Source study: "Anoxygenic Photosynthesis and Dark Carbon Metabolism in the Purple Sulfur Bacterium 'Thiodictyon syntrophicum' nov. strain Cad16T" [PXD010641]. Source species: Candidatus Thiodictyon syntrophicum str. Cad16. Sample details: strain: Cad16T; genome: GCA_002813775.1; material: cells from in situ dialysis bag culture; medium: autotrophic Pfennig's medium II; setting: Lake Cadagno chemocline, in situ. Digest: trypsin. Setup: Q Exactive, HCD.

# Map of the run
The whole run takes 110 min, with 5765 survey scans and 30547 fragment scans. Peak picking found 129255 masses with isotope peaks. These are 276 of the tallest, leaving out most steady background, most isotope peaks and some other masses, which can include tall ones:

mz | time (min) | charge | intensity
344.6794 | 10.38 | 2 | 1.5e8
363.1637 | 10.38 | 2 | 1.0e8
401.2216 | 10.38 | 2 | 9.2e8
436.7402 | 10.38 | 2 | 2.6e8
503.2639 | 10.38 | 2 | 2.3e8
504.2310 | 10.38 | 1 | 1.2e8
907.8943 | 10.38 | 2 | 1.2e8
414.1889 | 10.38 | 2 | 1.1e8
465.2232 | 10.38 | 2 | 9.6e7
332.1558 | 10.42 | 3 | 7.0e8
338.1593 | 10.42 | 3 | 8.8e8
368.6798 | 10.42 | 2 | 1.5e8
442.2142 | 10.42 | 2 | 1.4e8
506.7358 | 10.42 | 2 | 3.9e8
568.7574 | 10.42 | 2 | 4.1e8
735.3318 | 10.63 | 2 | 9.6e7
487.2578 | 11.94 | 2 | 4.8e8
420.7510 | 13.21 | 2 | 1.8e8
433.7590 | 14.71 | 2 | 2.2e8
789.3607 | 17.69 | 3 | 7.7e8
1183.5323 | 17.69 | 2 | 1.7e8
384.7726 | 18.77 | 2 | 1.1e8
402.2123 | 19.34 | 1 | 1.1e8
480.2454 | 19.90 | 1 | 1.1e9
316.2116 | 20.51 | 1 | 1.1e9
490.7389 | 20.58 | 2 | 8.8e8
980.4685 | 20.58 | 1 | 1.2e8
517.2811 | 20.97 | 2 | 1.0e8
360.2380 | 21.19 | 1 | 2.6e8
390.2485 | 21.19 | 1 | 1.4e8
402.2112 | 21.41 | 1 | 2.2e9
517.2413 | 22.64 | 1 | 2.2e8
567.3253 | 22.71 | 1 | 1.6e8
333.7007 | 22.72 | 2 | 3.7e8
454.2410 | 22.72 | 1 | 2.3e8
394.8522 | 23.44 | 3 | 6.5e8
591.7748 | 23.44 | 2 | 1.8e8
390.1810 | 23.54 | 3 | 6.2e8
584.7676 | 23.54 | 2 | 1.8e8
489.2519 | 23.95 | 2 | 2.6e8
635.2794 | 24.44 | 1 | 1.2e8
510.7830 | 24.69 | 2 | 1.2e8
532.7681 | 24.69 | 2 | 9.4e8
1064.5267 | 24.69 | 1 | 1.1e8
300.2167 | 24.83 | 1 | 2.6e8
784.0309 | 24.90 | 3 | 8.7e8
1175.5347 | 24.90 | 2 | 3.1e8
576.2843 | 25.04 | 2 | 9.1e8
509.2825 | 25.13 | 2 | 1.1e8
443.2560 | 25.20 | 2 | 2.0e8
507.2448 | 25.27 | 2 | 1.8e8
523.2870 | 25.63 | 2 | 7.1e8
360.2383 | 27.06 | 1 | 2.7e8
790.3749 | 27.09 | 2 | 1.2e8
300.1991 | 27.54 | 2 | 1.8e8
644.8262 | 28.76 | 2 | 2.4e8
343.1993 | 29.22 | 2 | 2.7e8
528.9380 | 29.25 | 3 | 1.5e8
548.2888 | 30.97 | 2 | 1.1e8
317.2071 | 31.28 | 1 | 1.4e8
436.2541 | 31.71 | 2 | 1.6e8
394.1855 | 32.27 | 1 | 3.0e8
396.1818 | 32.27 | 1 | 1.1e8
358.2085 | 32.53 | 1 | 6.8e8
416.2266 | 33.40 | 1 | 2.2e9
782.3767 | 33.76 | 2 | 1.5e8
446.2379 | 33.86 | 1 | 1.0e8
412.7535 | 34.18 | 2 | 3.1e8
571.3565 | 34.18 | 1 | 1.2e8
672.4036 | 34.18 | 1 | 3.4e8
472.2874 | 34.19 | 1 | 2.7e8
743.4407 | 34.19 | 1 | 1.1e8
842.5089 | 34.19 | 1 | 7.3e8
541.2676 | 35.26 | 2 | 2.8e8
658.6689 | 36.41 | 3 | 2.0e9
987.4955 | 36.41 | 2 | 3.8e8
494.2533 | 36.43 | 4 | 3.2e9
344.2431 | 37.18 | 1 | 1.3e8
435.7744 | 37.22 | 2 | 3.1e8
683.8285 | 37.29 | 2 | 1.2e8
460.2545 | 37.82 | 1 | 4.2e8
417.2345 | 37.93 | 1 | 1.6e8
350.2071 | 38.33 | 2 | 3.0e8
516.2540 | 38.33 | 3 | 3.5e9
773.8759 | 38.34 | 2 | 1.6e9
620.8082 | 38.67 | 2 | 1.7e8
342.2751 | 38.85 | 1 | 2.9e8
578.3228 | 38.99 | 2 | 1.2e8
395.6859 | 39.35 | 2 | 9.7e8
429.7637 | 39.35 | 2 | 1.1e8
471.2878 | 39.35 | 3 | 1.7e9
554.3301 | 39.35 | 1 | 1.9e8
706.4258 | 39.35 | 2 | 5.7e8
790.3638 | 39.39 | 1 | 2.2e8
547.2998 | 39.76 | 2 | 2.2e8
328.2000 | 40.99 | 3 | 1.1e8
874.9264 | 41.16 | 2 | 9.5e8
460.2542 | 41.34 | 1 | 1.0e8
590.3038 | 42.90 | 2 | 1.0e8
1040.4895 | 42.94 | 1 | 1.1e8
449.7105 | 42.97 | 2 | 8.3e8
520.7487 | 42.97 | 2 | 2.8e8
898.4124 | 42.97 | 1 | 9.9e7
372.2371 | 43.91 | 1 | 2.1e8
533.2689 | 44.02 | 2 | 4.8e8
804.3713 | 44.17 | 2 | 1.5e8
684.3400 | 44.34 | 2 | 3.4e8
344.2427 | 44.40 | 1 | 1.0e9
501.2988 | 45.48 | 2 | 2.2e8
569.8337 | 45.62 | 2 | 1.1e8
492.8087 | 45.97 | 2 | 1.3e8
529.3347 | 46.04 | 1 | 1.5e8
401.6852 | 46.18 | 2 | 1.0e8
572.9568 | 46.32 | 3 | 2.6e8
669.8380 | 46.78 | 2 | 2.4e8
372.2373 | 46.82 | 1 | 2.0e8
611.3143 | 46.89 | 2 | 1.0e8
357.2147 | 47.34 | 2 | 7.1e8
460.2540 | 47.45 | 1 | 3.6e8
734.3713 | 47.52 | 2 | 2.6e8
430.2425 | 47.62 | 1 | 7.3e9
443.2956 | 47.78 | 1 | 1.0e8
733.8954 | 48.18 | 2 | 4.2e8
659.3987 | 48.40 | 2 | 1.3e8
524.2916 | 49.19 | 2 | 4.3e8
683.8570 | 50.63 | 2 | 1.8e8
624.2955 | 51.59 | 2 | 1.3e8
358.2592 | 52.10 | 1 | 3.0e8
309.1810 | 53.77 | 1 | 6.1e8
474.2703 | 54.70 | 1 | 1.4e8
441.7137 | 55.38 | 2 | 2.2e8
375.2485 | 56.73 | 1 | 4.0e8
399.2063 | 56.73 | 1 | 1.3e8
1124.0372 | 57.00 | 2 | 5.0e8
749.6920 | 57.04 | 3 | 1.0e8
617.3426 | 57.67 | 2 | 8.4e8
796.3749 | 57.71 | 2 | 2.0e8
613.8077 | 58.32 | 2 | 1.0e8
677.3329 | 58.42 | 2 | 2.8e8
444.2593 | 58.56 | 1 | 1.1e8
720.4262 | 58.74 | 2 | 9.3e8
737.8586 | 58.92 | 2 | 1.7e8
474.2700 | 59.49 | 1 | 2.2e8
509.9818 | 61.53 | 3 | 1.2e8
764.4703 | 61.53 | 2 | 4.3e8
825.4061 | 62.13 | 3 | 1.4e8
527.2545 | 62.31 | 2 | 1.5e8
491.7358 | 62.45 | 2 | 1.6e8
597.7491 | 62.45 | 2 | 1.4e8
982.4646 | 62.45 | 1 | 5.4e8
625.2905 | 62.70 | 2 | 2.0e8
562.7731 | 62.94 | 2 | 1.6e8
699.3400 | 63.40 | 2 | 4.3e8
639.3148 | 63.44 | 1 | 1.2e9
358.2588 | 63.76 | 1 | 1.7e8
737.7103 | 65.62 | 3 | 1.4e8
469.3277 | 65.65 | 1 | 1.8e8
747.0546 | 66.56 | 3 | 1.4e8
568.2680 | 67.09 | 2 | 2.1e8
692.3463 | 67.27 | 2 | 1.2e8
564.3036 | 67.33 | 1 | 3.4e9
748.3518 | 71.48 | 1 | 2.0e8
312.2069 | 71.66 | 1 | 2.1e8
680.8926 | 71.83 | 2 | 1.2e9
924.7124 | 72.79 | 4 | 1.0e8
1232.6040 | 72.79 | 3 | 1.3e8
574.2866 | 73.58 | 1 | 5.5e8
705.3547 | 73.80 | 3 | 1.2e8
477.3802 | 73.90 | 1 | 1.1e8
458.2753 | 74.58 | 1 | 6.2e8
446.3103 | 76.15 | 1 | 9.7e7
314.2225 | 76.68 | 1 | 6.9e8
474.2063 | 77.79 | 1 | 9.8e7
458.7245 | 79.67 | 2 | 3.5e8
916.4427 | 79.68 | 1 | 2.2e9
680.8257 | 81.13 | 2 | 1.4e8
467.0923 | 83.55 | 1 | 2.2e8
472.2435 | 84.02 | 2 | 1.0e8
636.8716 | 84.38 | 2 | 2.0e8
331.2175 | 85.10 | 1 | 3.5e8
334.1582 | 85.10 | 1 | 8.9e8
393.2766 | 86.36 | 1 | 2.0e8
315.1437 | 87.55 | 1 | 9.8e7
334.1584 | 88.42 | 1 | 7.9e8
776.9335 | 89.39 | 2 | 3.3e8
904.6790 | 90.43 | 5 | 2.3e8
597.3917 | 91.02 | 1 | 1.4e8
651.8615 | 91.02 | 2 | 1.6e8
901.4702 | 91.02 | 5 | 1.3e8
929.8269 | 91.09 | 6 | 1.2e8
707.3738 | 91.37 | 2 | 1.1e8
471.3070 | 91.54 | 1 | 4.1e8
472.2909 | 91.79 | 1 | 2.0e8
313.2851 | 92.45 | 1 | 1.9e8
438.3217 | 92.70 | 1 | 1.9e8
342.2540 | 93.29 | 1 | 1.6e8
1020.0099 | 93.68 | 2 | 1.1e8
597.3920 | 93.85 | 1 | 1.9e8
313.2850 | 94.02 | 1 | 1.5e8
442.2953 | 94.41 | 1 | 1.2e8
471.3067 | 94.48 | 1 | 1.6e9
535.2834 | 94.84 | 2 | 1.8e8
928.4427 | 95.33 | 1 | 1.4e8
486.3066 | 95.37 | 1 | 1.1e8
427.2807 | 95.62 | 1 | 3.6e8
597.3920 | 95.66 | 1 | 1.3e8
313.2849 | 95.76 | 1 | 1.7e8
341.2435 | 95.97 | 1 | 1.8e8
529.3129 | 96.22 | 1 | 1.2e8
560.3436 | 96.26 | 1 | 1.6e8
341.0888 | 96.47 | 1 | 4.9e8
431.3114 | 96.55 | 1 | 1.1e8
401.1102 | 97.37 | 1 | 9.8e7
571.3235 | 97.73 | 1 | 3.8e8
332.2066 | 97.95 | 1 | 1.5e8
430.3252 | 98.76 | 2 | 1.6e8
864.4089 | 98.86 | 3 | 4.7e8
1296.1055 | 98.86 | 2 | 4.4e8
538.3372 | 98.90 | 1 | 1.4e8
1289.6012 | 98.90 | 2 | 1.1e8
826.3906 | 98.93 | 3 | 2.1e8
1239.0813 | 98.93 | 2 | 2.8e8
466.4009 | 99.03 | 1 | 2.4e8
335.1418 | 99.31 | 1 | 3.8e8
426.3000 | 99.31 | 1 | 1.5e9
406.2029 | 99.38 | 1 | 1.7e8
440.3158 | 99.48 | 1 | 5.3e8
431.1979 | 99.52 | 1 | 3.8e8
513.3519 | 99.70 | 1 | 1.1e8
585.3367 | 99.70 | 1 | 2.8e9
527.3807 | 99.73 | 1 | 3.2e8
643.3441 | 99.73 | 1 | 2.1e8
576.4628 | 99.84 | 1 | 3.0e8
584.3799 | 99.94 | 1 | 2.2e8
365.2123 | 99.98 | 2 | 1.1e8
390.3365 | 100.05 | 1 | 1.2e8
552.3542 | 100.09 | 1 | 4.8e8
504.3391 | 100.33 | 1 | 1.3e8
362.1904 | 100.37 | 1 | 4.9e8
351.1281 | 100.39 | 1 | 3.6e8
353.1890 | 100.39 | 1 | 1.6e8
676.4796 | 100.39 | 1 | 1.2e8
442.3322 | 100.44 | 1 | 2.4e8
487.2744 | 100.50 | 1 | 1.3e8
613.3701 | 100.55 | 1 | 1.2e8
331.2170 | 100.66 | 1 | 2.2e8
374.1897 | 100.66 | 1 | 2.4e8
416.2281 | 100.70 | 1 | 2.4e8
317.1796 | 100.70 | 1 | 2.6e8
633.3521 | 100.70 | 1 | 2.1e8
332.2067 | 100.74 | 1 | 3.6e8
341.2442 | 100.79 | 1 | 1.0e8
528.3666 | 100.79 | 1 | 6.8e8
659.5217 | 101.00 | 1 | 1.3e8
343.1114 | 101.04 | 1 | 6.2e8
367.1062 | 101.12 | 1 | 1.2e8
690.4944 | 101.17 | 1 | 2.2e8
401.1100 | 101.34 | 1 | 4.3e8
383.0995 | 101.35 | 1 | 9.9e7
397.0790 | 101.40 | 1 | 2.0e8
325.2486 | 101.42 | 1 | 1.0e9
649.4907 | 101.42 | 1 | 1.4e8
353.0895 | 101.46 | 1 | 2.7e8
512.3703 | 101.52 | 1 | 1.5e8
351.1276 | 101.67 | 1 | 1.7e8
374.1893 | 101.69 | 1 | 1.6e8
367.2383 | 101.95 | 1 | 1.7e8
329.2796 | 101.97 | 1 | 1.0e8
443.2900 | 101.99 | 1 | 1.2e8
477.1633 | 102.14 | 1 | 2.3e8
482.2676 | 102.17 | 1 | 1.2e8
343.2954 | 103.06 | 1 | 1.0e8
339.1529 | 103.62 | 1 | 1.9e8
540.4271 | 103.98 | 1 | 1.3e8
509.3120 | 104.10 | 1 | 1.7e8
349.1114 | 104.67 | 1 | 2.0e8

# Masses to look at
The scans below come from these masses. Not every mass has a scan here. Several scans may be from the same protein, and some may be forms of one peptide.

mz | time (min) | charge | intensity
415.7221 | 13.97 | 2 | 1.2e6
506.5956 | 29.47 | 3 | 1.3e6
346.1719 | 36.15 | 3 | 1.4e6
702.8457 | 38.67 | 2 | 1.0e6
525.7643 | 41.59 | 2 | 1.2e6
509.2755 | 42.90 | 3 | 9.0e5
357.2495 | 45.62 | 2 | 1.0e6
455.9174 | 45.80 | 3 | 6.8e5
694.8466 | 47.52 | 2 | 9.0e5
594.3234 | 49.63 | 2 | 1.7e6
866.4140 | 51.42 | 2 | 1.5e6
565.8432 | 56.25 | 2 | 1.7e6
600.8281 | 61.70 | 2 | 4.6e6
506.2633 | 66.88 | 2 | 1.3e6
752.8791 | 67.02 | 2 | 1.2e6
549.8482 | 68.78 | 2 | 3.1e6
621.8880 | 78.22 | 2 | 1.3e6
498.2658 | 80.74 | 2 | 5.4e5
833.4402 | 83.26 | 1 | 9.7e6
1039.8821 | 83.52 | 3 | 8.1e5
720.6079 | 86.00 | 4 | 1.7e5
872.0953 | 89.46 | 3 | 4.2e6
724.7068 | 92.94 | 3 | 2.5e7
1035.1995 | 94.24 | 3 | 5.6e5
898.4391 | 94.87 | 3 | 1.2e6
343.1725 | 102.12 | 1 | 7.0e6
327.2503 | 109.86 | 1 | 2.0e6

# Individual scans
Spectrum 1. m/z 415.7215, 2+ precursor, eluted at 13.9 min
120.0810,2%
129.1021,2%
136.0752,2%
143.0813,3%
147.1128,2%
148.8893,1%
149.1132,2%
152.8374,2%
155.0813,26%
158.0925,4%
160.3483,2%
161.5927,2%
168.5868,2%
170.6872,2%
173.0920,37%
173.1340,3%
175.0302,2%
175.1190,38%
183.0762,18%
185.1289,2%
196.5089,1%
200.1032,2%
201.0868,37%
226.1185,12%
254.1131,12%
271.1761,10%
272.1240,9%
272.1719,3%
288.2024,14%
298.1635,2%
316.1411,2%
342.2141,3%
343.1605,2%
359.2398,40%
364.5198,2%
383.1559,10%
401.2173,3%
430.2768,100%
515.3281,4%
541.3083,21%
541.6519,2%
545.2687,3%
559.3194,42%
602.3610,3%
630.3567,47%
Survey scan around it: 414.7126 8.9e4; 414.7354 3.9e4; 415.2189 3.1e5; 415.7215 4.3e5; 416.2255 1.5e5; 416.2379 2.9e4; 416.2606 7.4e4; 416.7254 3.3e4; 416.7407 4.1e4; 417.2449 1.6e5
Proposed peptides:
* EAAEAAIR: 0.99
Matched peaks: [(175.1190, "y(1)"), (288.2024, "y(2)"), (359.2398, "y(3)"), (430.2768, "y(4)"), (559.3194, "y(5)"), (630.3567, "y(6)"), (201.0868, "b(2)"), (272.1240, "b(3)"), (158.0925, "y(1)-NH3"), (271.1761, "y(2)-NH3"), (342.2141, "y(3)-NH3"), (541.3083, "y(5)-H2O"), (183.0762, "b(2)-H2O"), (254.1131, "b(3)-H2O"), (383.1559, "b(4)-H2O"), (173.0920, "a(2)"), (143.0813, "int AA"), (185.1289, "int AI"), (343.1605, "int AAEA")]

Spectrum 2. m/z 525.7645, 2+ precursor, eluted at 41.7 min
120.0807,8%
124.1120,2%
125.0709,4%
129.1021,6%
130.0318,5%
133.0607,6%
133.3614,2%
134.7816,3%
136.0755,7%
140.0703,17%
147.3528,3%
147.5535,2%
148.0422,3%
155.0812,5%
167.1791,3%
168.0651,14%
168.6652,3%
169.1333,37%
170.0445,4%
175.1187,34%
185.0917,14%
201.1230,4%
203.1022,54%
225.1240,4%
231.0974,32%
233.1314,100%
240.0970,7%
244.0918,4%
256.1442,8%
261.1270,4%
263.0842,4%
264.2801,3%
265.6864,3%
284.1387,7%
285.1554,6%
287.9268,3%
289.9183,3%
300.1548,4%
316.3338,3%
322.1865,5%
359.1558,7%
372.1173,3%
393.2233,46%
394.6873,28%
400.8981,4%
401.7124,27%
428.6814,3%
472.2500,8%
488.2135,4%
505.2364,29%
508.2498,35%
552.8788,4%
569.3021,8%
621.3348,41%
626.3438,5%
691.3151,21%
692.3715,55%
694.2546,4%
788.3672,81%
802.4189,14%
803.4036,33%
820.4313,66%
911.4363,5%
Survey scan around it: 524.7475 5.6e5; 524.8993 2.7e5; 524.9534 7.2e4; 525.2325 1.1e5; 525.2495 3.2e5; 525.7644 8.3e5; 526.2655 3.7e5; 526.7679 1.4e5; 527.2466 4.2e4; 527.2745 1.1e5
Proposed peptides:
* TEQALDAFR: 0.99
Matched peaks: [(175.1187, "y(1)"), (322.1865, "y(2)"), (393.2233, "y(3)"), (508.2498, "y(4)"), (621.3348, "y(5)"), (692.3715, "y(6)"), (820.4313, "y(7)"), (231.0974, "b(2)"), (359.1558, "b(3)"), (802.4189, "y(7)-H2O"), (803.4036, "y(7)-NH3"), (401.7124, "y(7)-H2O++"), (203.1022, "a(2)"), (300.1548, "int ALD"), (120.0807, "immonium F")]

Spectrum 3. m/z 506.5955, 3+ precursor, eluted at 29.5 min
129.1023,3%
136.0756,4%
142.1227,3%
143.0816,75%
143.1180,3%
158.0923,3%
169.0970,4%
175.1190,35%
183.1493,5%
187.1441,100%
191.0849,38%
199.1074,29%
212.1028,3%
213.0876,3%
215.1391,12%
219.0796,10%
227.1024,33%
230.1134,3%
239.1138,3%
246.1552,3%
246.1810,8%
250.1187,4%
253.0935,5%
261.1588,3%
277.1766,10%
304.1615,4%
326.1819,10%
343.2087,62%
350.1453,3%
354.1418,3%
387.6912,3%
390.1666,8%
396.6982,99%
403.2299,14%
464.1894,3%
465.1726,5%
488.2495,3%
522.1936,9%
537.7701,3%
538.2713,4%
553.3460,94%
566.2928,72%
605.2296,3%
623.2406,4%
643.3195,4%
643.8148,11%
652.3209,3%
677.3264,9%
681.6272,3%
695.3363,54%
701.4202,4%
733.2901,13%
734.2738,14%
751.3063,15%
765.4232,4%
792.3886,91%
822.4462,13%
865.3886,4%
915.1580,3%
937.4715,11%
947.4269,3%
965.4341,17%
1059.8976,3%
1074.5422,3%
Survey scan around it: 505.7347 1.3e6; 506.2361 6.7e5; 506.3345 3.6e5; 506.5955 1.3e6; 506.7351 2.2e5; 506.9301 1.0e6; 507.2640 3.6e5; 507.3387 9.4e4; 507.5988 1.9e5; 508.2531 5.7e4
Proposed peptides:
* TLQTHDGPDPLPAR: 0.99
Matched peaks: [(175.1190, "y(1)"), (246.1552, "y(2)"), (343.2087, "y(3)"), (553.3460, "y(5)"), (277.1766, "y(5)++"), (765.4232, "y(7)"), (822.4462, "y(8)"), (937.4715, "y(9)"), (1074.5422, "y(10)"), (537.7701, "y(10)++"), (652.3209, "y(12)++"), (215.1391, "b(2)"), (965.4341, "b(9)"), (158.0923, "y(1)-NH3"), (326.1819, "y(3)-NH3"), (643.3195, "y(12)-H2O++"), (643.8148, "y(12)-NH3++"), (947.4269, "b(9)-H2O"), (187.1441, "a(2)"), (354.1418, "int THD"), (538.2713, "y(10)++ M+1")]

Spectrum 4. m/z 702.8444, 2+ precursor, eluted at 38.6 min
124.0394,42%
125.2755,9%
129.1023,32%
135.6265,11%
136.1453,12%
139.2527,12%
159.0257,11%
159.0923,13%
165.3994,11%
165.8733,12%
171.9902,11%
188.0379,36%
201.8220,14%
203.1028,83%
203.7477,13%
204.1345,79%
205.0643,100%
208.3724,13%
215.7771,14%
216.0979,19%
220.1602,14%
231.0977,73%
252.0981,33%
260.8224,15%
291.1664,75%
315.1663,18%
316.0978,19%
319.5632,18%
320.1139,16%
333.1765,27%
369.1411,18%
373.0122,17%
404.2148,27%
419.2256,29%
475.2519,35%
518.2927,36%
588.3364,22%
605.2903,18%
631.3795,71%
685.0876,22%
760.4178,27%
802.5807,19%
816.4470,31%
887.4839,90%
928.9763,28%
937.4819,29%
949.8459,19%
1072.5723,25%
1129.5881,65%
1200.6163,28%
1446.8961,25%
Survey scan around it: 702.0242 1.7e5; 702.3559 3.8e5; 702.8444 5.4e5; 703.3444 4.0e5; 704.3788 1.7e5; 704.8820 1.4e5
Proposed peptides:
* GM(+15.99)AGGQALDLAAEGK: 0.99
Matched peaks: [(204.1345, "y(2)"), (333.1765, "y(3)"), (404.2148, "y(4)"), (475.2519, "y(5)"), (588.3364, "y(6)"), (816.4470, "y(8)"), (887.4839, "y(9)"), (1072.5723, "y(11)"), (1129.5881, "y(12)"), (1200.6163, "y(13)"), (205.0643, "b(2)"), (129.1023, "y(1)-H2O"), (315.1663, "y(3)-H2O")]

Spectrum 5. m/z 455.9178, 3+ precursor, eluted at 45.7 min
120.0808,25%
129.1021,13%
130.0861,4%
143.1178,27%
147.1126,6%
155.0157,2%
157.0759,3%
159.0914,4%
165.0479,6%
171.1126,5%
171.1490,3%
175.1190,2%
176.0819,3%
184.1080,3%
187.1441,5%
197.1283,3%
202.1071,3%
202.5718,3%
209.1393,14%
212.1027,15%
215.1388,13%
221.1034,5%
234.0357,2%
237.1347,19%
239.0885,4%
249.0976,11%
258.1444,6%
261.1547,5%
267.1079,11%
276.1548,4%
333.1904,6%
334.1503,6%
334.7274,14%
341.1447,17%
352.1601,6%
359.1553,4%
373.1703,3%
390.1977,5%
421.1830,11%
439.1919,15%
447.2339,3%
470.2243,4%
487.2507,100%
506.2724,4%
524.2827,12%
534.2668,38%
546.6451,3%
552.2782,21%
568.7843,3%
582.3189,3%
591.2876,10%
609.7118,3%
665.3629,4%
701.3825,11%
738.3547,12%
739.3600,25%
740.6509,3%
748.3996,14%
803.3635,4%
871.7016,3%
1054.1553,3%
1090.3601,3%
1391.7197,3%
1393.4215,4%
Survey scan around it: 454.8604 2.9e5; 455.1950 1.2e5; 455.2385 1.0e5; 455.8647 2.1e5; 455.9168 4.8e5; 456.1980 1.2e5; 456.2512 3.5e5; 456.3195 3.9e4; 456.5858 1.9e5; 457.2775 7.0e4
Proposed peptides:
* HVDSLITIPNEK: 0.99
Matched peaks: [(147.1126, "y(1)"), (276.1548, "y(2)"), (390.1977, "y(3)"), (487.2507, "y(4)"), (701.3825, "y(6)"), (237.1347, "b(2)"), (352.1601, "b(3)"), (439.1919, "b(4)"), (552.2782, "b(5)"), (665.3629, "b(6)"), (129.1021, "y(1)-H2O"), (130.0861, "y(1)-NH3"), (258.1444, "y(2)-H2O"), (373.1703, "y(3)-NH3"), (470.2243, "y(4)-NH3"), (582.3189, "y(5)-H2O"), (334.1503, "b(3)-H2O"), (421.1830, "b(4)-H2O"), (534.2668, "b(5)-H2O"), (748.3996, "b(7)-H2O"), (209.1393, "a(2)"), (524.2827, "a(5)"), (184.1080, "int PN-CO"), (187.1441, "int IT-CO"), (197.1283, "int IT-H2O"), (212.1027, "int PN"), (215.1388, "int IT"), (341.1447, "int PNE")]
Likely interfering peptide: AVFGSWGGK (2+, m/z 454.73): b(2) 171.1126, y(3) 261.1547, y(4) 447.2339, y(6) 591.2876, y(7) 738.3547

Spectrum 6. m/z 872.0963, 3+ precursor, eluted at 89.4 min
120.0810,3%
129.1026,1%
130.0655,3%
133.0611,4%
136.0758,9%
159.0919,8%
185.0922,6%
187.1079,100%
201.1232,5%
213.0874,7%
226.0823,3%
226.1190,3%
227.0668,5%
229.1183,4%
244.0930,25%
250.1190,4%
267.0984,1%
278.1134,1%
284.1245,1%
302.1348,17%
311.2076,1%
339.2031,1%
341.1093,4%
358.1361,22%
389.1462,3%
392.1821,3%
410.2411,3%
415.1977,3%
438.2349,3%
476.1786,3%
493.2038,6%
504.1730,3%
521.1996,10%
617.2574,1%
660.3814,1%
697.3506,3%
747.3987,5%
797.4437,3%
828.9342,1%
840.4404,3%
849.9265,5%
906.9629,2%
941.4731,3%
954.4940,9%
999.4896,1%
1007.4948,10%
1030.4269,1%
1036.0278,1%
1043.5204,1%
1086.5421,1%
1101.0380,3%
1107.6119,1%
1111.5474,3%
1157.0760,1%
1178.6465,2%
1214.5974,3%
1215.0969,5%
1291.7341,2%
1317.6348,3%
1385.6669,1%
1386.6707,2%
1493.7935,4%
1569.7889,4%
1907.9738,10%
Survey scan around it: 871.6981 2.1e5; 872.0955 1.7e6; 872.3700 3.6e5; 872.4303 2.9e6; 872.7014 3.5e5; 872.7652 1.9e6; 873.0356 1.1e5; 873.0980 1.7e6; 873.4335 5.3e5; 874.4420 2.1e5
Proposed peptides: unassigned

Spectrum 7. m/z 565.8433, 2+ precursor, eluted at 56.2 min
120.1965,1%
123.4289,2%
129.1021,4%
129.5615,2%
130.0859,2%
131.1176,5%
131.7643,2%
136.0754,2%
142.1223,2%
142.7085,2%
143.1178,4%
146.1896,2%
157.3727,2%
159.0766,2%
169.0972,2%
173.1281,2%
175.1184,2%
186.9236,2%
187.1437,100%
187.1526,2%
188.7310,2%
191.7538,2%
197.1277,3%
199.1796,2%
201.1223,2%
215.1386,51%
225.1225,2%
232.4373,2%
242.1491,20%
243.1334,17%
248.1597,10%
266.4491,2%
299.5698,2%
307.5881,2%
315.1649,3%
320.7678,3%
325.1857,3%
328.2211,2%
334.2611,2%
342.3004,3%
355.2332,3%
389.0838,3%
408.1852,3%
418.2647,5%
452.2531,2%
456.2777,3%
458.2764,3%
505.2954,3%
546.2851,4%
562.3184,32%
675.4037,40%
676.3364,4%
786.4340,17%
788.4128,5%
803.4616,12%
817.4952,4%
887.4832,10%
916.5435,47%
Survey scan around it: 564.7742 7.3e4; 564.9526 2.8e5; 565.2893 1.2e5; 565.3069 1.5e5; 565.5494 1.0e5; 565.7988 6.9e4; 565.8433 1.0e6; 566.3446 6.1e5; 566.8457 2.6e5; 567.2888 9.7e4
Proposed peptides:
* TILQLGSGITK: 0.99
Matched peaks: [(248.1597, "y(2)"), (418.2647, "y(4)"), (505.2954, "y(5)"), (562.3184, "y(6)"), (675.4037, "y(7)"), (803.4616, "y(8)"), (916.5435, "y(9)"), (215.1386, "b(2)"), (328.2211, "b(3)"), (456.2777, "b(4)"), (129.1021, "y(1)-H2O"), (130.0859, "y(1)-NH3"), (786.4340, "y(8)-NH3"), (197.1277, "b(2)-H2O"), (187.1437, "a(2)"), (242.1491, "int LQ"), (315.1649, "int LGSG"), (355.2332, "int ILQ")]

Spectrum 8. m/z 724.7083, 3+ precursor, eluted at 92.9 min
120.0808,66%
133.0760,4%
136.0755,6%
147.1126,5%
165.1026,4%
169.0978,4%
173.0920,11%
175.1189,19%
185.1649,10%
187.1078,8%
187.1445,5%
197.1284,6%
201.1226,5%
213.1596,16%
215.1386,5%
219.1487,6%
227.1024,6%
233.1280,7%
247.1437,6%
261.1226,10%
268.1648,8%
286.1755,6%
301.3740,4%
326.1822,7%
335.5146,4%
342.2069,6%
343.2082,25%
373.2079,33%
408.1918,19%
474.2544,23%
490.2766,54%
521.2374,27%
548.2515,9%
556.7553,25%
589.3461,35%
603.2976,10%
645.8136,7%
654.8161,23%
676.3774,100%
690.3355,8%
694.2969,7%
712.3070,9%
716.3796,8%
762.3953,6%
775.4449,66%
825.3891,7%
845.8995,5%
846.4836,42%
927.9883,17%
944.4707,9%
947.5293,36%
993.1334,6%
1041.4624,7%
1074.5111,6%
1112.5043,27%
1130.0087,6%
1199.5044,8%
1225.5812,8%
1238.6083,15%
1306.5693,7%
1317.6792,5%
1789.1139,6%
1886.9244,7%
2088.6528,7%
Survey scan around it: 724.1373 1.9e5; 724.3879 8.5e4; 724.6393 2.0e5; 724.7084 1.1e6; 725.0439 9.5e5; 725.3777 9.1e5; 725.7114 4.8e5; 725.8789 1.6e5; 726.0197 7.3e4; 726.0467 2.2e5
Proposed peptides:
* EM(+15.99)AHNLLTDALTAVSVFPAR: 0.99
Matched peaks: [(175.1189, "y(1)"), (343.2082, "y(3)"), (490.2766, "y(4)"), (589.3461, "y(5)"), (676.3774, "y(6)"), (775.4449, "y(7)"), (846.4836, "y(8)"), (947.5293, "y(9)"), (712.3070, "b(6)"), (825.3891, "b(7)"), (1041.4624, "b(9)"), (521.2374, "b(9)++"), (1112.5043, "b(10)"), (556.7553, "b(10)++"), (1225.5812, "b(11)"), (326.1822, "y(3)-NH3"), (694.2969, "b(6)-H2O"), (654.8161, "b(12)-H2O++"), (690.3355, "b(13)-H2O++"), (169.0978, "int PA"), (173.0920, "int TA"), (187.1078, "int VS"), (187.1445, "int LT-CO"), (197.1284, "int LT-H2O"), (215.1386, "int LT"), (219.1487, "int VF-CO"), (247.1437, "int VF"), (268.1648, "int ALT-H2O"), (286.1755, "int ALT"), (120.0808, "immonium F")]

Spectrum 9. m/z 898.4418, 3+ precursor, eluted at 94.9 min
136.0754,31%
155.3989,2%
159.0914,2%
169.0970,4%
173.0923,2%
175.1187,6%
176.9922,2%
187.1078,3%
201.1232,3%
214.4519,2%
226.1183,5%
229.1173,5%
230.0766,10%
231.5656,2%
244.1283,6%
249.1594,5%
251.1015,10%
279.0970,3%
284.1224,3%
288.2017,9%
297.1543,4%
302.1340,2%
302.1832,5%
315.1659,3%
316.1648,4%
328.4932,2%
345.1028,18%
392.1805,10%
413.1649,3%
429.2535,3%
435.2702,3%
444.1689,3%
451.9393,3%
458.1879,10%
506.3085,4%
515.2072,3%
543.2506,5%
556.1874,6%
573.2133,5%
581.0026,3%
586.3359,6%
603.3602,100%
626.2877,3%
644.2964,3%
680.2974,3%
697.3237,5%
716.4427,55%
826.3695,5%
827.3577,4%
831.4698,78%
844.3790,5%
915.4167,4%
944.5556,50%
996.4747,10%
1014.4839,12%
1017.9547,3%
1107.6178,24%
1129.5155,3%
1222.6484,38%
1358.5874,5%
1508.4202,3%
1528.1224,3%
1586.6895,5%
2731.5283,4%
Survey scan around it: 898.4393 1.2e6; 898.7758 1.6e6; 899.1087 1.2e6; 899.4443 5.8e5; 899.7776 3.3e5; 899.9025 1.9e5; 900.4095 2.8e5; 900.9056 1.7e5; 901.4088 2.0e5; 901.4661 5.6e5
Proposed peptides:
* AATAGGNTAEAVDNDLDYLDIPAFLR: 0.99
Matched peaks: [(175.1187, "y(1)"), (288.2017, "y(2)"), (435.2702, "y(3)"), (506.3085, "y(4)"), (603.3602, "y(5)"), (302.1832, "y(5)++"), (716.4427, "y(6)"), (831.4698, "y(7)"), (944.5556, "y(8)"), (1107.6178, "y(9)"), (1222.6484, "y(10)"), (244.1283, "b(3)"), (315.1659, "b(4)"), (543.2506, "b(7)"), (644.2964, "b(8)"), (844.3790, "b(10)"), (915.4167, "b(11)"), (1014.4839, "b(12)"), (1129.5155, "b(13)"), (1358.5874, "b(15)"), (1586.6895, "b(17)"), (586.3359, "y(5)-NH3"), (226.1183, "b(3)-H2O"), (297.1543, "b(4)-H2O"), (626.2877, "b(8)-H2O"), (697.3237, "b(9)-H2O"), (826.3695, "b(10)-H2O"), (827.3577, "b(10)-NH3"), (996.4747, "b(12)-H2O"), (169.0970, "int PA"), (173.0923, "int AT"), (201.1232, "int DL-CO"), (229.1173, "int DL"), (230.0766, "int DN"), (251.1015, "int DY-CO"), (279.0970, "int DY"), (284.1224, "int TAE-H2O"), (302.1340, "int TAE"), (316.1648, "int PAF"), (345.1028, "int DND"), (392.1805, "int LDY"), (444.1689, "int VDND"), (458.1879, "int DNDL"), (136.0754, "immonium Y")]

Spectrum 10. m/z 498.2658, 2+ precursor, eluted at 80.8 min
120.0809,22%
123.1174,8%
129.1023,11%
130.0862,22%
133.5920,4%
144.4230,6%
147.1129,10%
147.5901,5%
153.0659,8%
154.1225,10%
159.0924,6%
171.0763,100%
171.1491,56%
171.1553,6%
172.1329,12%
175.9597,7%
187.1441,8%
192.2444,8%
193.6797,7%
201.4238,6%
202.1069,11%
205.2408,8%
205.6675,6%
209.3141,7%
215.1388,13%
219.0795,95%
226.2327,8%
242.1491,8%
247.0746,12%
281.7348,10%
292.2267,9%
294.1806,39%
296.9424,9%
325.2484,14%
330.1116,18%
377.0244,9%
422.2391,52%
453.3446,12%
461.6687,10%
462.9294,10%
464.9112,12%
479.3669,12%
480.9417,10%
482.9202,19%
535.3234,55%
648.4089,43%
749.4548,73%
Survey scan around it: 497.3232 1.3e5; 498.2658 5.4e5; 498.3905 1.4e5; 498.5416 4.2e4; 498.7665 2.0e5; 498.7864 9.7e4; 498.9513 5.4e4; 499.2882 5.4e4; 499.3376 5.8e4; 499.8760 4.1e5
Proposed peptides:
* DMTLLGAFK: 0.99
Matched peaks: [(147.1129, "y(1)"), (294.1806, "y(2)"), (422.2391, "y(4)"), (535.3234, "y(5)"), (648.4089, "y(6)"), (749.4548, "y(7)"), (247.0746, "b(2)"), (129.1023, "y(1)-H2O"), (130.0862, "y(1)-NH3"), (330.1116, "b(3)-H2O"), (219.0795, "a(2)"), (187.1441, "int TL-CO"), (215.1388, "int TL"), (242.1491, "int LGA"), (120.0809, "immonium F")]

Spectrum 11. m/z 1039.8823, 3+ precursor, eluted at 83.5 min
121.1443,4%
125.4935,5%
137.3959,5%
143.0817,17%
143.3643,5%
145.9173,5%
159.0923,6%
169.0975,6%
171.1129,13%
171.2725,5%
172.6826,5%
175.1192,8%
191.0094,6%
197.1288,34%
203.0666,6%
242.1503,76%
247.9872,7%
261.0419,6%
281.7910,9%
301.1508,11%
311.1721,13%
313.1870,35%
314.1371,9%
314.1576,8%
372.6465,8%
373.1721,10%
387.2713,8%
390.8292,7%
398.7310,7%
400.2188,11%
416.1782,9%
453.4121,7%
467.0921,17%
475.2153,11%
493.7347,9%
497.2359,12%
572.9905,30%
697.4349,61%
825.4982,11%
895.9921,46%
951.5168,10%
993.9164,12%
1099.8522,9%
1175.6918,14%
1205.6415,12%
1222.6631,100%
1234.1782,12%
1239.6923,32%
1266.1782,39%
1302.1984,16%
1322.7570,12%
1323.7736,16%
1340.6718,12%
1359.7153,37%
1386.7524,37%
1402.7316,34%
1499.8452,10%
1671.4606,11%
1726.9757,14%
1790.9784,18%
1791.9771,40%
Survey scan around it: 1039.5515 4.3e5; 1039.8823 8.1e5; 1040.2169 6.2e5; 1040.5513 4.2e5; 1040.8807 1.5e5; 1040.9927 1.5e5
Proposed peptides:
* AAVASDASPTDLVQPGHIFPVM(+15.99)AQPGGVLVR with an M+1 precursor: 0.90
Matched peaks: [(175.1192, "y(1)"), (387.2713, "y(3)"), (697.4349, "y(7)"), (825.4982, "y(8)"), (1239.6923, "y(12)"), (1386.7524, "y(13)"), (1499.8452, "y(14)"), (1790.9784, "y(17)"), (895.9921, "y(17)++"), (1222.6631, "y(23)++"), (1266.1782, "y(24)++"), (1402.7316, "y(27)++"), (143.0817, "b(2)"), (242.1503, "b(3)"), (313.1870, "b(4)"), (400.2188, "b(5)"), (1175.6918, "y(12)-CH4SO"), (1322.7570, "y(13)-CH4SO"), (1726.9757, "y(17)-CH4SO"), (951.5168, "y(18)-NH3++"), (1234.1782, "y(24)-CH4SO++"), (497.2359, "b(6)-H2O"), (171.1129, "int AV"), (197.1288, "int PV"), (203.0666, "int SD"), (311.1721, "int PGGV"), (314.1371, "int PTD"), (373.1721, "int VASD"), (1791.9771, "y(17) M+1")]

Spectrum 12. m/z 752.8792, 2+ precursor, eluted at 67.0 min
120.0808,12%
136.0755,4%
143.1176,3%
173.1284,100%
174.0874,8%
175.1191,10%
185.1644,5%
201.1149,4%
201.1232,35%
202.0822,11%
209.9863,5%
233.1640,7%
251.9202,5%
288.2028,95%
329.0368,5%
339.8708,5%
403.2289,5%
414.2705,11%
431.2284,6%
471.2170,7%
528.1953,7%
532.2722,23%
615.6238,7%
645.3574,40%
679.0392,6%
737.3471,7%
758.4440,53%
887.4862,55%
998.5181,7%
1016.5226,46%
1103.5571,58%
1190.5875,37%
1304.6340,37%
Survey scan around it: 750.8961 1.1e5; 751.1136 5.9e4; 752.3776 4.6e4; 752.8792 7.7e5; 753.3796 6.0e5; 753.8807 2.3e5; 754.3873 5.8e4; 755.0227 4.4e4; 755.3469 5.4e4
Proposed peptides:
* SLNSSEEIIEDLR: 0.99
Matched peaks: [(175.1191, "y(1)"), (288.2028, "y(2)"), (403.2289, "y(3)"), (532.2722, "y(4)"), (645.3574, "y(5)"), (758.4440, "y(6)"), (887.4862, "y(7)"), (1016.5226, "y(8)"), (1103.5571, "y(9)"), (1190.5875, "y(10)"), (1304.6340, "y(11)"), (201.1232, "b(2)"), (998.5181, "y(8)-H2O"), (471.2170, "b(5)-H2O"), (173.1284, "a(2)"), (174.0874, "int NS-CO"), (202.0822, "int NS")]

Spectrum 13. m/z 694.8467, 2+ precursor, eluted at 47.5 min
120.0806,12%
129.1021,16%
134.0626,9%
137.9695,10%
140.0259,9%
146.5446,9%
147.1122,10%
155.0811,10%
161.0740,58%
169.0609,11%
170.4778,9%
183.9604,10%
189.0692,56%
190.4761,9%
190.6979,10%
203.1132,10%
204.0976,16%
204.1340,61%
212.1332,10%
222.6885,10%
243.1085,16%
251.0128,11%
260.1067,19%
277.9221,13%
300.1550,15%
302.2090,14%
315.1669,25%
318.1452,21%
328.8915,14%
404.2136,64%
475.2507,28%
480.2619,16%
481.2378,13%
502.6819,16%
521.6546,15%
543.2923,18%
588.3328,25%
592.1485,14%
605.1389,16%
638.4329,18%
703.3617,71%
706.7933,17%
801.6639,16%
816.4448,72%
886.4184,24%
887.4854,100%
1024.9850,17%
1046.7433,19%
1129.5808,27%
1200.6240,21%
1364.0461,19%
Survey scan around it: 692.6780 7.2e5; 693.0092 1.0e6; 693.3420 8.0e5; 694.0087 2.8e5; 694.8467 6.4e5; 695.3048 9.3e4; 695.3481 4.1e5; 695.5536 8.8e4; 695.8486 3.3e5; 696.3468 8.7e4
Compared with scan 4, this peptide measures about 16.00 Da lighter. The peaks in common include that scan's y(2), y(4), y(5), y(6), y(8), y(9), y(12) and y(13). Shifted by that mass: scan 4's b(2) to 189.0692.
Proposed peptides:
* GMAGGQALDLAAEGK: 0.99
Matched peaks: [(147.1122, "y(1)"), (204.1340, "y(2)"), (404.2136, "y(4)"), (475.2507, "y(5)"), (588.3328, "y(6)"), (703.3617, "y(7)"), (816.4448, "y(8)"), (887.4854, "y(9)"), (1129.5808, "y(12)"), (1200.6240, "y(13)"), (189.0692, "b(2)"), (260.1067, "b(3)"), (129.1021, "y(1)-H2O"), (315.1669, "y(3)-H2O"), (161.0740, "a(2)"), (243.1085, "int GGQ"), (300.1550, "int ALD")]

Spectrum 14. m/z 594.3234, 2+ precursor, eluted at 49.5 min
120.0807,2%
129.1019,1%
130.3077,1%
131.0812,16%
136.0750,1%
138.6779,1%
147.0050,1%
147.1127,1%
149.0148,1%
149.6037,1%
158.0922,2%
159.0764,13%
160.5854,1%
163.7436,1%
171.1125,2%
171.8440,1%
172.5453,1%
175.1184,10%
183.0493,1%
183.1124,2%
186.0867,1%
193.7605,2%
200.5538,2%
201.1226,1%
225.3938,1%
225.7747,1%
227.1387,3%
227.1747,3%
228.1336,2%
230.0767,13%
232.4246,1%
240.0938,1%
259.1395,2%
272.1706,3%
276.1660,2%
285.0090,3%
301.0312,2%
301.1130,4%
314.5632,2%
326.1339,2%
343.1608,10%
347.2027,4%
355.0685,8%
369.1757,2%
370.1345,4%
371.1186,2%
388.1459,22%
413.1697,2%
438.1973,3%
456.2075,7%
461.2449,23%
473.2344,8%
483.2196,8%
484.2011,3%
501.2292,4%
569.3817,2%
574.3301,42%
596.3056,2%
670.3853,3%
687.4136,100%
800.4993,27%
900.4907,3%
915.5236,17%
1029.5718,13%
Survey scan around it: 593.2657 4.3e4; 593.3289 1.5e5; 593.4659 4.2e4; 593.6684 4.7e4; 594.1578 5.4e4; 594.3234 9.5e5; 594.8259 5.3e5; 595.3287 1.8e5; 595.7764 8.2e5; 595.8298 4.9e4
Proposed peptides:
* SANDILLNATR: 0.99
Matched peaks: [(175.1184, "y(1)"), (276.1660, "y(2)"), (347.2027, "y(3)"), (461.2449, "y(4)"), (574.3301, "y(5)"), (687.4136, "y(6)"), (800.4993, "y(7)"), (915.5236, "y(8)"), (1029.5718, "y(9)"), (159.0764, "b(2)"), (388.1459, "b(4)"), (501.2292, "b(5)"), (158.0922, "y(1)-NH3"), (259.1395, "y(2)-NH3"), (670.3853, "y(6)-NH3"), (370.1345, "b(4)-H2O"), (371.1186, "b(4)-NH3"), (483.2196, "b(5)-H2O"), (484.2011, "b(5)-NH3"), (596.3056, "b(6)-H2O"), (131.0812, "a(2)"), (473.2344, "a(5)"), (186.0867, "int AN"), (227.1747, "int IL"), (228.1336, "int LN"), (230.0767, "int ND"), (301.1130, "int AND"), (343.1608, "int NDI")]

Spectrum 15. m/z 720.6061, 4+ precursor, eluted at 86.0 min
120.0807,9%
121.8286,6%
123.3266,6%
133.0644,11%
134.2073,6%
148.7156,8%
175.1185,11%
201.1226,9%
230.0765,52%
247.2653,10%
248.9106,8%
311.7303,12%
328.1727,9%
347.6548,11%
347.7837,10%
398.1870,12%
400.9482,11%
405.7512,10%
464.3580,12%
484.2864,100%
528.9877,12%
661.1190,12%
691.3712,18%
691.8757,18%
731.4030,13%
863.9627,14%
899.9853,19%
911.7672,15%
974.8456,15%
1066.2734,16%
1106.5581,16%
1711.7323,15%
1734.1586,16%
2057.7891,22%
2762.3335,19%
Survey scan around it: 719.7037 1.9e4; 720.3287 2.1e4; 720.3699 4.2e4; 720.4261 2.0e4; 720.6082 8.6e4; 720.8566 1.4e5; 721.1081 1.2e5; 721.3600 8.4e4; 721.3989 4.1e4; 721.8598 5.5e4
Proposed peptides:
* DNIDNEMHLALTMGEIDPERPTLVR: 0.60
Matched peaks: [(175.1185, "y(1)"), (484.2864, "y(8)++"), (691.3712, "y(12)++"), (863.9627, "y(15)++"), (230.0765, "b(2)"), (691.8757, "y(12)++ M+1")]

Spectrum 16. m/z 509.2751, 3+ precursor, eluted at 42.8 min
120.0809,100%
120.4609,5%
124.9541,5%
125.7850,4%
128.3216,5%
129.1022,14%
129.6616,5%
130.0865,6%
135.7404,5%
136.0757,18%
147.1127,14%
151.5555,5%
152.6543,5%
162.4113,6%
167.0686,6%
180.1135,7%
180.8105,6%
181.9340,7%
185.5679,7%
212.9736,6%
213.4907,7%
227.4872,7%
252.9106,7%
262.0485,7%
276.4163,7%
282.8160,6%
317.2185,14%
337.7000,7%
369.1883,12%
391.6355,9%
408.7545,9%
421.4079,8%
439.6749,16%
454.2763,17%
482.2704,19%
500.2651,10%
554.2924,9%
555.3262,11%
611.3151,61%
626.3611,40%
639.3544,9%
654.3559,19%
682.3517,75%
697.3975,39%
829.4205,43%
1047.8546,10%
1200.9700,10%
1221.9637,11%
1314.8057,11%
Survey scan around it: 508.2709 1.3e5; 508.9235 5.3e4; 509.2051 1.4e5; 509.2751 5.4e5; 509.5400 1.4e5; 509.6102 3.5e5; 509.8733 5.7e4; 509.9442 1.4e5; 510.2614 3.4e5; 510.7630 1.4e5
Proposed peptides:
* RPDLEAFAATHGIK: 0.99
Matched peaks: [(147.1127, "y(1)"), (317.2185, "y(3)"), (454.2763, "y(4)"), (555.3262, "y(5)"), (626.3611, "y(6)"), (697.3975, "y(7)"), (369.1883, "b(3)"), (482.2704, "b(4)"), (611.3151, "b(5)"), (682.3517, "b(6)"), (829.4205, "b(7)"), (129.1022, "y(1)-H2O"), (130.0865, "y(1)-NH3"), (654.3559, "a(6)"), (120.0809, "immonium F")]

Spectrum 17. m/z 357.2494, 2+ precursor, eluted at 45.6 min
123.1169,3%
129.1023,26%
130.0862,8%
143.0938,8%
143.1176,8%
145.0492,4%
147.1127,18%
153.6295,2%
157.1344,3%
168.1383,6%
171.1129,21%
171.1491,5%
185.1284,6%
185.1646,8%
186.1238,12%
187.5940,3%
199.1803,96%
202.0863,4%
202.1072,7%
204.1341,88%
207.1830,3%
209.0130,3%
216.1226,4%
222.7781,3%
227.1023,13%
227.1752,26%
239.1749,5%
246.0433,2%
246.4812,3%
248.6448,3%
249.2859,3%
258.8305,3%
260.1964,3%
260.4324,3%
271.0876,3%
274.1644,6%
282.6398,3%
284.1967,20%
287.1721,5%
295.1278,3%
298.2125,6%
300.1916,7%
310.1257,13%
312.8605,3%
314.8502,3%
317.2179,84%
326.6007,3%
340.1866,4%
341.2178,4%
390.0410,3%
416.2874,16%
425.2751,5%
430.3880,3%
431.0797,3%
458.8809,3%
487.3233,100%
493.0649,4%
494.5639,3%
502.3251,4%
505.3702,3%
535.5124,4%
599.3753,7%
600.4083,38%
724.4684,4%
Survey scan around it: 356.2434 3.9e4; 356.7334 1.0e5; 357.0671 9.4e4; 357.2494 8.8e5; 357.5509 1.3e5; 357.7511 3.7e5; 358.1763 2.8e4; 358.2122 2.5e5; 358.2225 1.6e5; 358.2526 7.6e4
Proposed peptides:
* LLAVLGK: 0.99
Matched peaks: [(147.1127, "y(1)"), (204.1341, "y(2)"), (317.2179, "y(3)"), (416.2874, "y(4)"), (487.3233, "y(5)"), (600.4083, "y(6)"), (227.1752, "b(2)"), (298.2125, "b(3)"), (129.1023, "y(1)-H2O"), (130.0862, "y(1)-NH3"), (186.1238, "y(2)-H2O"), (300.1916, "y(3)-NH3"), (199.1803, "a(2)"), (143.1176, "int AV-CO"), (157.1344, "int LA-CO"), (171.1129, "int AV"), (185.1284, "int LA"), (284.1967, "int LAV"), (341.2178, "int AVLG")]

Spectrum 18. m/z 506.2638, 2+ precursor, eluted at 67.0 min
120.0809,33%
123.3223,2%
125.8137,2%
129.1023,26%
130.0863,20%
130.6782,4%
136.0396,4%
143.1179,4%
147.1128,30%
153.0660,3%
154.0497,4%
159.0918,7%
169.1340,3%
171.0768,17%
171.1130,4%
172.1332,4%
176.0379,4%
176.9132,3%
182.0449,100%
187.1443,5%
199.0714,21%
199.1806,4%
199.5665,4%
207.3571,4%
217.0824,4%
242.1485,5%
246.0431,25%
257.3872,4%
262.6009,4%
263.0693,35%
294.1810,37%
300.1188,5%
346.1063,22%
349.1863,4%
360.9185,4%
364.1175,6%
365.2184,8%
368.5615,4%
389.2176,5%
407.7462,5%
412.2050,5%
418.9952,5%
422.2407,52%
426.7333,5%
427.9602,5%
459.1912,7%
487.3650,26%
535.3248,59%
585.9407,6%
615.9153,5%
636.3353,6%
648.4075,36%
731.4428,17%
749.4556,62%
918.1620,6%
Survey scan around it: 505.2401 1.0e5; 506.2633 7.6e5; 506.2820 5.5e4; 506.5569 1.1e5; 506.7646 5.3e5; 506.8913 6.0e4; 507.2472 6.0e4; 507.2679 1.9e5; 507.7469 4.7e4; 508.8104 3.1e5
Against scan 10, the neutral mass is about 16.00 Da heavier. Shared peaks include that scan's y(1), y(2), y(4), y(5), y(6) and y(7). Shifted by that mass: scan 10's b(2) to 263.0693.
Proposed peptides:
* DM(+15.99)TLLGAFK: 0.99
Matched peaks: [(147.1128, "y(1)"), (294.1810, "y(2)"), (365.2184, "y(3)"), (422.2407, "y(4)"), (535.3248, "y(5)"), (648.4075, "y(6)"), (749.4556, "y(7)"), (263.0693, "b(2)"), (364.1175, "b(3)"), (129.1023, "y(1)-H2O"), (130.0863, "y(1)-NH3"), (731.4428, "y(7)-H2O"), (199.0714, "b(2)-CH4SO"), (300.1188, "b(3)-CH4SO"), (346.1063, "b(3)-H2O"), (459.1912, "b(4)-H2O"), (143.1179, "int LG-CO"), (171.1130, "int LG"), (242.1485, "int LGA"), (389.2176, "int LGAF"), (120.0809, "immonium F")]

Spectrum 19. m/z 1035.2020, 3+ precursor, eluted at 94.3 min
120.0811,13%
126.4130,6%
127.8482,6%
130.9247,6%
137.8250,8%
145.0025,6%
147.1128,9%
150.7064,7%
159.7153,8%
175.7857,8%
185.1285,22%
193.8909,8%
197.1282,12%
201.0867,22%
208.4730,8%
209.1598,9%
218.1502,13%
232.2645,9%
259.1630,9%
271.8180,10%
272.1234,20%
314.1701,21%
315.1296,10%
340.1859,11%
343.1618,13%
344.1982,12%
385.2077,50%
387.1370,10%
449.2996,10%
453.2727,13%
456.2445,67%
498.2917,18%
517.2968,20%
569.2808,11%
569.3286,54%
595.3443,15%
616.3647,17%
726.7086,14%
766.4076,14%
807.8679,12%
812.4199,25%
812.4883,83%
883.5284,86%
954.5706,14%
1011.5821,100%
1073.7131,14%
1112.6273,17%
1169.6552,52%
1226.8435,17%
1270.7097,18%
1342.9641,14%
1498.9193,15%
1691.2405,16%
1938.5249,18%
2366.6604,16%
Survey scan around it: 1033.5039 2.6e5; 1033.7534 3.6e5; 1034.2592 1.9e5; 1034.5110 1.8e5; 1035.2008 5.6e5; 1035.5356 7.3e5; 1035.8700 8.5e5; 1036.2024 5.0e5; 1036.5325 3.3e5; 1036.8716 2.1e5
Proposed peptides:
* IAEALAGADMVFITAGMGGGTGTGAAPVVAEVAK: 0.99
Matched peaks: [(147.1128, "y(1)"), (218.1502, "y(2)"), (517.2968, "y(5)"), (616.3647, "y(6)"), (812.4883, "y(8)"), (883.5284, "y(9)"), (954.5706, "y(10)"), (1011.5821, "y(11)"), (1112.6273, "y(12)"), (1169.6552, "y(13)"), (1270.7097, "y(14)"), (185.1285, "b(2)"), (314.1701, "b(3)"), (385.2077, "b(4)"), (498.2917, "b(5)"), (569.3286, "b(6)"), (812.4199, "b(9)"), (197.1282, "int PV"), (201.0867, "int AE"), (272.1234, "int AEA"), (315.1296, "int AGAD"), (595.3443, "int PVVAEV"), (120.0811, "immonium F")]

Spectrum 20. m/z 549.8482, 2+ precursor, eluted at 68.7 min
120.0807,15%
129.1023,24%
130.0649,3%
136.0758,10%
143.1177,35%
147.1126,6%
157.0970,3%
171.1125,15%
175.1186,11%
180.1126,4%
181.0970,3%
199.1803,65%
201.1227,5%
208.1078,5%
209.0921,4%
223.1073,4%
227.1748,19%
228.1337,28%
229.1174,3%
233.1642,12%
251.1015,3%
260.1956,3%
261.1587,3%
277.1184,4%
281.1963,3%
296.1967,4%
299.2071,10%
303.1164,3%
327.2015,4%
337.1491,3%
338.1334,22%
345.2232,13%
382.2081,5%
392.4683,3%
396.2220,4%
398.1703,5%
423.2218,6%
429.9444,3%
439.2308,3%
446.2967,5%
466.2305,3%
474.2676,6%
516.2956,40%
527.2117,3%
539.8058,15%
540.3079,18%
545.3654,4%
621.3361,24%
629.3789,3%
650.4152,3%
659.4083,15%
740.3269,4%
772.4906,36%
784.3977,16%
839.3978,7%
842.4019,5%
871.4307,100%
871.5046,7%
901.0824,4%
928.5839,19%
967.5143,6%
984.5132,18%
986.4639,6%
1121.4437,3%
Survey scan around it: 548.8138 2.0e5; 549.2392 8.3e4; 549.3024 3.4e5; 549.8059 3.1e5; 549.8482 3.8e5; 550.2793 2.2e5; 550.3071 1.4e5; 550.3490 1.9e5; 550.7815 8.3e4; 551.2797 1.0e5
Proposed peptides:
* GLGVLNVSVIK: 0.99
Matched peaks: [(147.1126, "y(1)"), (260.1956, "y(2)"), (446.2967, "y(4)"), (545.3654, "y(5)"), (659.4083, "y(6)"), (772.4906, "y(7)"), (928.5839, "y(9)"), (171.1125, "b(2)"), (228.1337, "b(3)"), (327.2015, "b(4)"), (129.1023, "y(1)-H2O"), (143.1177, "a(2)"), (299.2071, "a(4)")]

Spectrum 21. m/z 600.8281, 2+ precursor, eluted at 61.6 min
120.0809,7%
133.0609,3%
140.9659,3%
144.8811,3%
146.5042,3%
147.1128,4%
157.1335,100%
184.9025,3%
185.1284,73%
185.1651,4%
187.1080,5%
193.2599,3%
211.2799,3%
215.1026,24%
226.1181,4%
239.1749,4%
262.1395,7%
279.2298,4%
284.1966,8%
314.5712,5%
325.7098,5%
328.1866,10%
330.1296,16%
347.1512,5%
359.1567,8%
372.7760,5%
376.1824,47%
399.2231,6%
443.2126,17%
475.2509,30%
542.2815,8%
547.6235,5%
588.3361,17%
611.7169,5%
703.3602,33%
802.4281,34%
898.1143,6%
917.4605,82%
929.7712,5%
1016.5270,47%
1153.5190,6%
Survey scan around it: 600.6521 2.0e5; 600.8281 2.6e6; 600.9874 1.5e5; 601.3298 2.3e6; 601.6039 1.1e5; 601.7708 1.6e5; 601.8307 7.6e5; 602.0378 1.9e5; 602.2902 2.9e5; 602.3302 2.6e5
Proposed peptides:
* ALVDVDLVNDK: 0.99
Matched peaks: [(147.1128, "y(1)"), (262.1395, "y(2)"), (376.1824, "y(3)"), (475.2509, "y(4)"), (588.3361, "y(5)"), (703.3602, "y(6)"), (802.4281, "y(7)"), (917.4605, "y(8)"), (1016.5270, "y(9)"), (185.1284, "b(2)"), (284.1966, "b(3)"), (399.2231, "b(4)"), (359.1567, "y(3)-NH3"), (157.1335, "a(2)"), (187.1080, "int VD-CO"), (215.1026, "int VD"), (328.1866, "int LVD"), (330.1296, "int DVD"), (443.2126, "int DVDL")]

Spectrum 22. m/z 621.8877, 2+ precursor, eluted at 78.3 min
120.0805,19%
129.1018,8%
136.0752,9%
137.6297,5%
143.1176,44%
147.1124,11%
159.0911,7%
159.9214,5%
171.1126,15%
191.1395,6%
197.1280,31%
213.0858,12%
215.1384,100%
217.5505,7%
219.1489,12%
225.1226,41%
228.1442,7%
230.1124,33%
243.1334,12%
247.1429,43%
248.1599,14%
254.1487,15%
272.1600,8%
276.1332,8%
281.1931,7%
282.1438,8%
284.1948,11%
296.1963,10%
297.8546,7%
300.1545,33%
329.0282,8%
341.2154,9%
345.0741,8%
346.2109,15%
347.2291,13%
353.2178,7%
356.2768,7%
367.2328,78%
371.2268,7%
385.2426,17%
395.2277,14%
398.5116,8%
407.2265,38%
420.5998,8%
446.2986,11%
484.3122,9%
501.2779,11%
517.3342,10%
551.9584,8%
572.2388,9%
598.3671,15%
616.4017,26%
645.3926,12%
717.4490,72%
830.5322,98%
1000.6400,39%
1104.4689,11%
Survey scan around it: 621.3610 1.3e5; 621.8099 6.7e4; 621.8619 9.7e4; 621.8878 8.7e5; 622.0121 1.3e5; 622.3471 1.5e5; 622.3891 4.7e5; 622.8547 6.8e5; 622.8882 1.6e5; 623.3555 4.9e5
Proposed peptides:
* ELGILTVAVVTK: 0.99
Matched peaks: [(147.1124, "y(1)"), (248.1599, "y(2)"), (347.2291, "y(3)"), (446.2986, "y(4)"), (517.3342, "y(5)"), (616.4017, "y(6)"), (717.4490, "y(7)"), (830.5322, "y(8)"), (1000.6400, "y(10)"), (243.1334, "b(2)"), (300.1545, "b(3)"), (129.1018, "y(1)-H2O"), (225.1226, "b(2)-H2O"), (282.1438, "b(3)-H2O"), (395.2277, "b(4)-H2O"), (215.1384, "a(2)"), (272.1600, "a(3)"), (143.1176, "int LG-CO"), (171.1126, "int LG"), (284.1948, "int LGI"), (371.2268, "int TVAV"), (385.2426, "int GILT")]

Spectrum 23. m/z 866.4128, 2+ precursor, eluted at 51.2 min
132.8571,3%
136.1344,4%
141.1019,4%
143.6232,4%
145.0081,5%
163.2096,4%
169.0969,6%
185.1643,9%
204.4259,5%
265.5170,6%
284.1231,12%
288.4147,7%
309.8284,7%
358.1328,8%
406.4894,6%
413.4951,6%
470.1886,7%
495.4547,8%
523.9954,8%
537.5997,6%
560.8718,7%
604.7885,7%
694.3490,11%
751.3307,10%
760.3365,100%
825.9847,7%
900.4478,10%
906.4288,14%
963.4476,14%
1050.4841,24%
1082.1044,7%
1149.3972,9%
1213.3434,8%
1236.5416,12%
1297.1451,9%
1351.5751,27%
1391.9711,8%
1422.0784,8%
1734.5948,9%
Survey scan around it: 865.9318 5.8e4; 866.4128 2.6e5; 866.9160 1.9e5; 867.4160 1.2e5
Proposed peptides:
* LVPADGESGPDYGEIGR: 0.90
Matched peaks: [(694.3490, "y(6)"), (906.4288, "y(8)"), (963.4476, "y(9)"), (1050.4841, "y(10)"), (1236.5416, "y(12)"), (1351.5751, "y(13)"), (760.3365, "y(15)++"), (751.3307, "y(15)-H2O++"), (185.1643, "a(2)"), (141.1019, "int PA-CO"), (169.0969, "int PA"), (284.1231, "int PAD"), (470.1886, "int PADGE")]

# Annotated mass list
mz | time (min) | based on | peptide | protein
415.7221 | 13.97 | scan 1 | EAAEAAIR | ftsZ
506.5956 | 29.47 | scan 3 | TLQTHDGPDPLPAR | ribB
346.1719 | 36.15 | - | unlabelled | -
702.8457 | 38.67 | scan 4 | GM(+15.99)AGGQALDLAAEGK | (2E,6E)-farnesyl diphosphate synthase (A0A2K8UDJ6)
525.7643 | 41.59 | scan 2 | TEQALDAFR | (2E,6E)-farnesyl diphosphate synthase (A0A2K8UDJ6)
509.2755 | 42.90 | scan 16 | RPDLEAFAATHGIK | ribB
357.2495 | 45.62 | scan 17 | LLAVLGK | ftsZ
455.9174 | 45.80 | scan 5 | HVDSLITIPNEK | ftsZ
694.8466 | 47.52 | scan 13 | GMAGGQALDLAAEGK | (2E,6E)-farnesyl diphosphate synthase (A0A2K8UDJ6)
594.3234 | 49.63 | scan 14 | SANDILLNATR | ftsZ
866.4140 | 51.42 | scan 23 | LVPADGESGPDYGEIGR | ftsZ
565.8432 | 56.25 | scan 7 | TILQLGSGITK | ftsZ
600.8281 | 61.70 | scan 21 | ALVDVDLVNDK | DUF4426 domain-containing protein (A0A2K8UBZ2)
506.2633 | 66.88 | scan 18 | DM(+15.99)TLLGAFK | ftsZ
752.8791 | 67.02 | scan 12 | SLNSSEEIIEDLR | ribB
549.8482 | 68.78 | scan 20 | GLGVLNVSVIK | DUF4426 domain-containing protein (A0A2K8UBZ2)
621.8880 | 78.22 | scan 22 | ELGILTVAVVTK | ftsZ
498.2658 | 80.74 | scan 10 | DMTLLGAFK | ftsZ
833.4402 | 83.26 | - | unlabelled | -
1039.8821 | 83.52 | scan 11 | AAVASDASPTDLVQPGHIFPVM(+15.99)AQPGGVLVR with an M+1 precursor | ribB
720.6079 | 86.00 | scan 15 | DNIDNEMHLALTMGEIDPERPTLVR (uncertain) | ribB, if the peptide is right
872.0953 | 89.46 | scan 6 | unlabelled | -
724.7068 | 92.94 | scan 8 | EM(+15.99)AHNLLTDALTAVSVFPAR | (2E,6E)-farnesyl diphosphate synthase (A0A2K8UDJ6)
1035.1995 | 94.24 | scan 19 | IAEALAGADMVFITAGMGGGTGTGAAPVVAEVAK | ftsZ
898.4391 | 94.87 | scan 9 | AATAGGNTAEAVDNDLDYLDIPAFLR | ftsZ
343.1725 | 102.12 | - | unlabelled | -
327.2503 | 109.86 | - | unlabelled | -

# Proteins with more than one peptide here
- Scans 1, 5, 7, 9, 10, 14, 17, 18, 19, 22 and 23: 10 peptides of Cell division protein FtsZ (ftsZ, A0A2K8U3L6, Candidatus Thiodictyon). These scans cover residues 57-67, 89-134, 157-195, 239-246, 336-352 and 360-385 of its 389 residues.
- Scans 2, 4, 8 and 13: 3 peptides of (2E,6E)-farnesyl diphosphate synthase (THSYN_23365, A0A2K8UDJ6, Candidatus Thiodictyon). These scans cover residues 2-10, 154-168 and 262-281 of its 298 residues.
- Scans 3, 11, 12 and 16: 4 peptides of 3,4-dihydroxy-2-butanone 4-phosphate synthase (ribB, A0A2K8UF16, Candidatus Thiodictyon). These scans cover residues 2-14, 110-140, 175-188 and 307-320 of its 373 residues. Scan 15 may belong here too.
- Scans 20 and 21: 2 peptides of DUF4426 domain-containing protein (THSYN_20585, A0A2K8UBZ2, Candidatus Thiodictyon). These scans cover residues 59-69 and 81-91 of its 150 residues.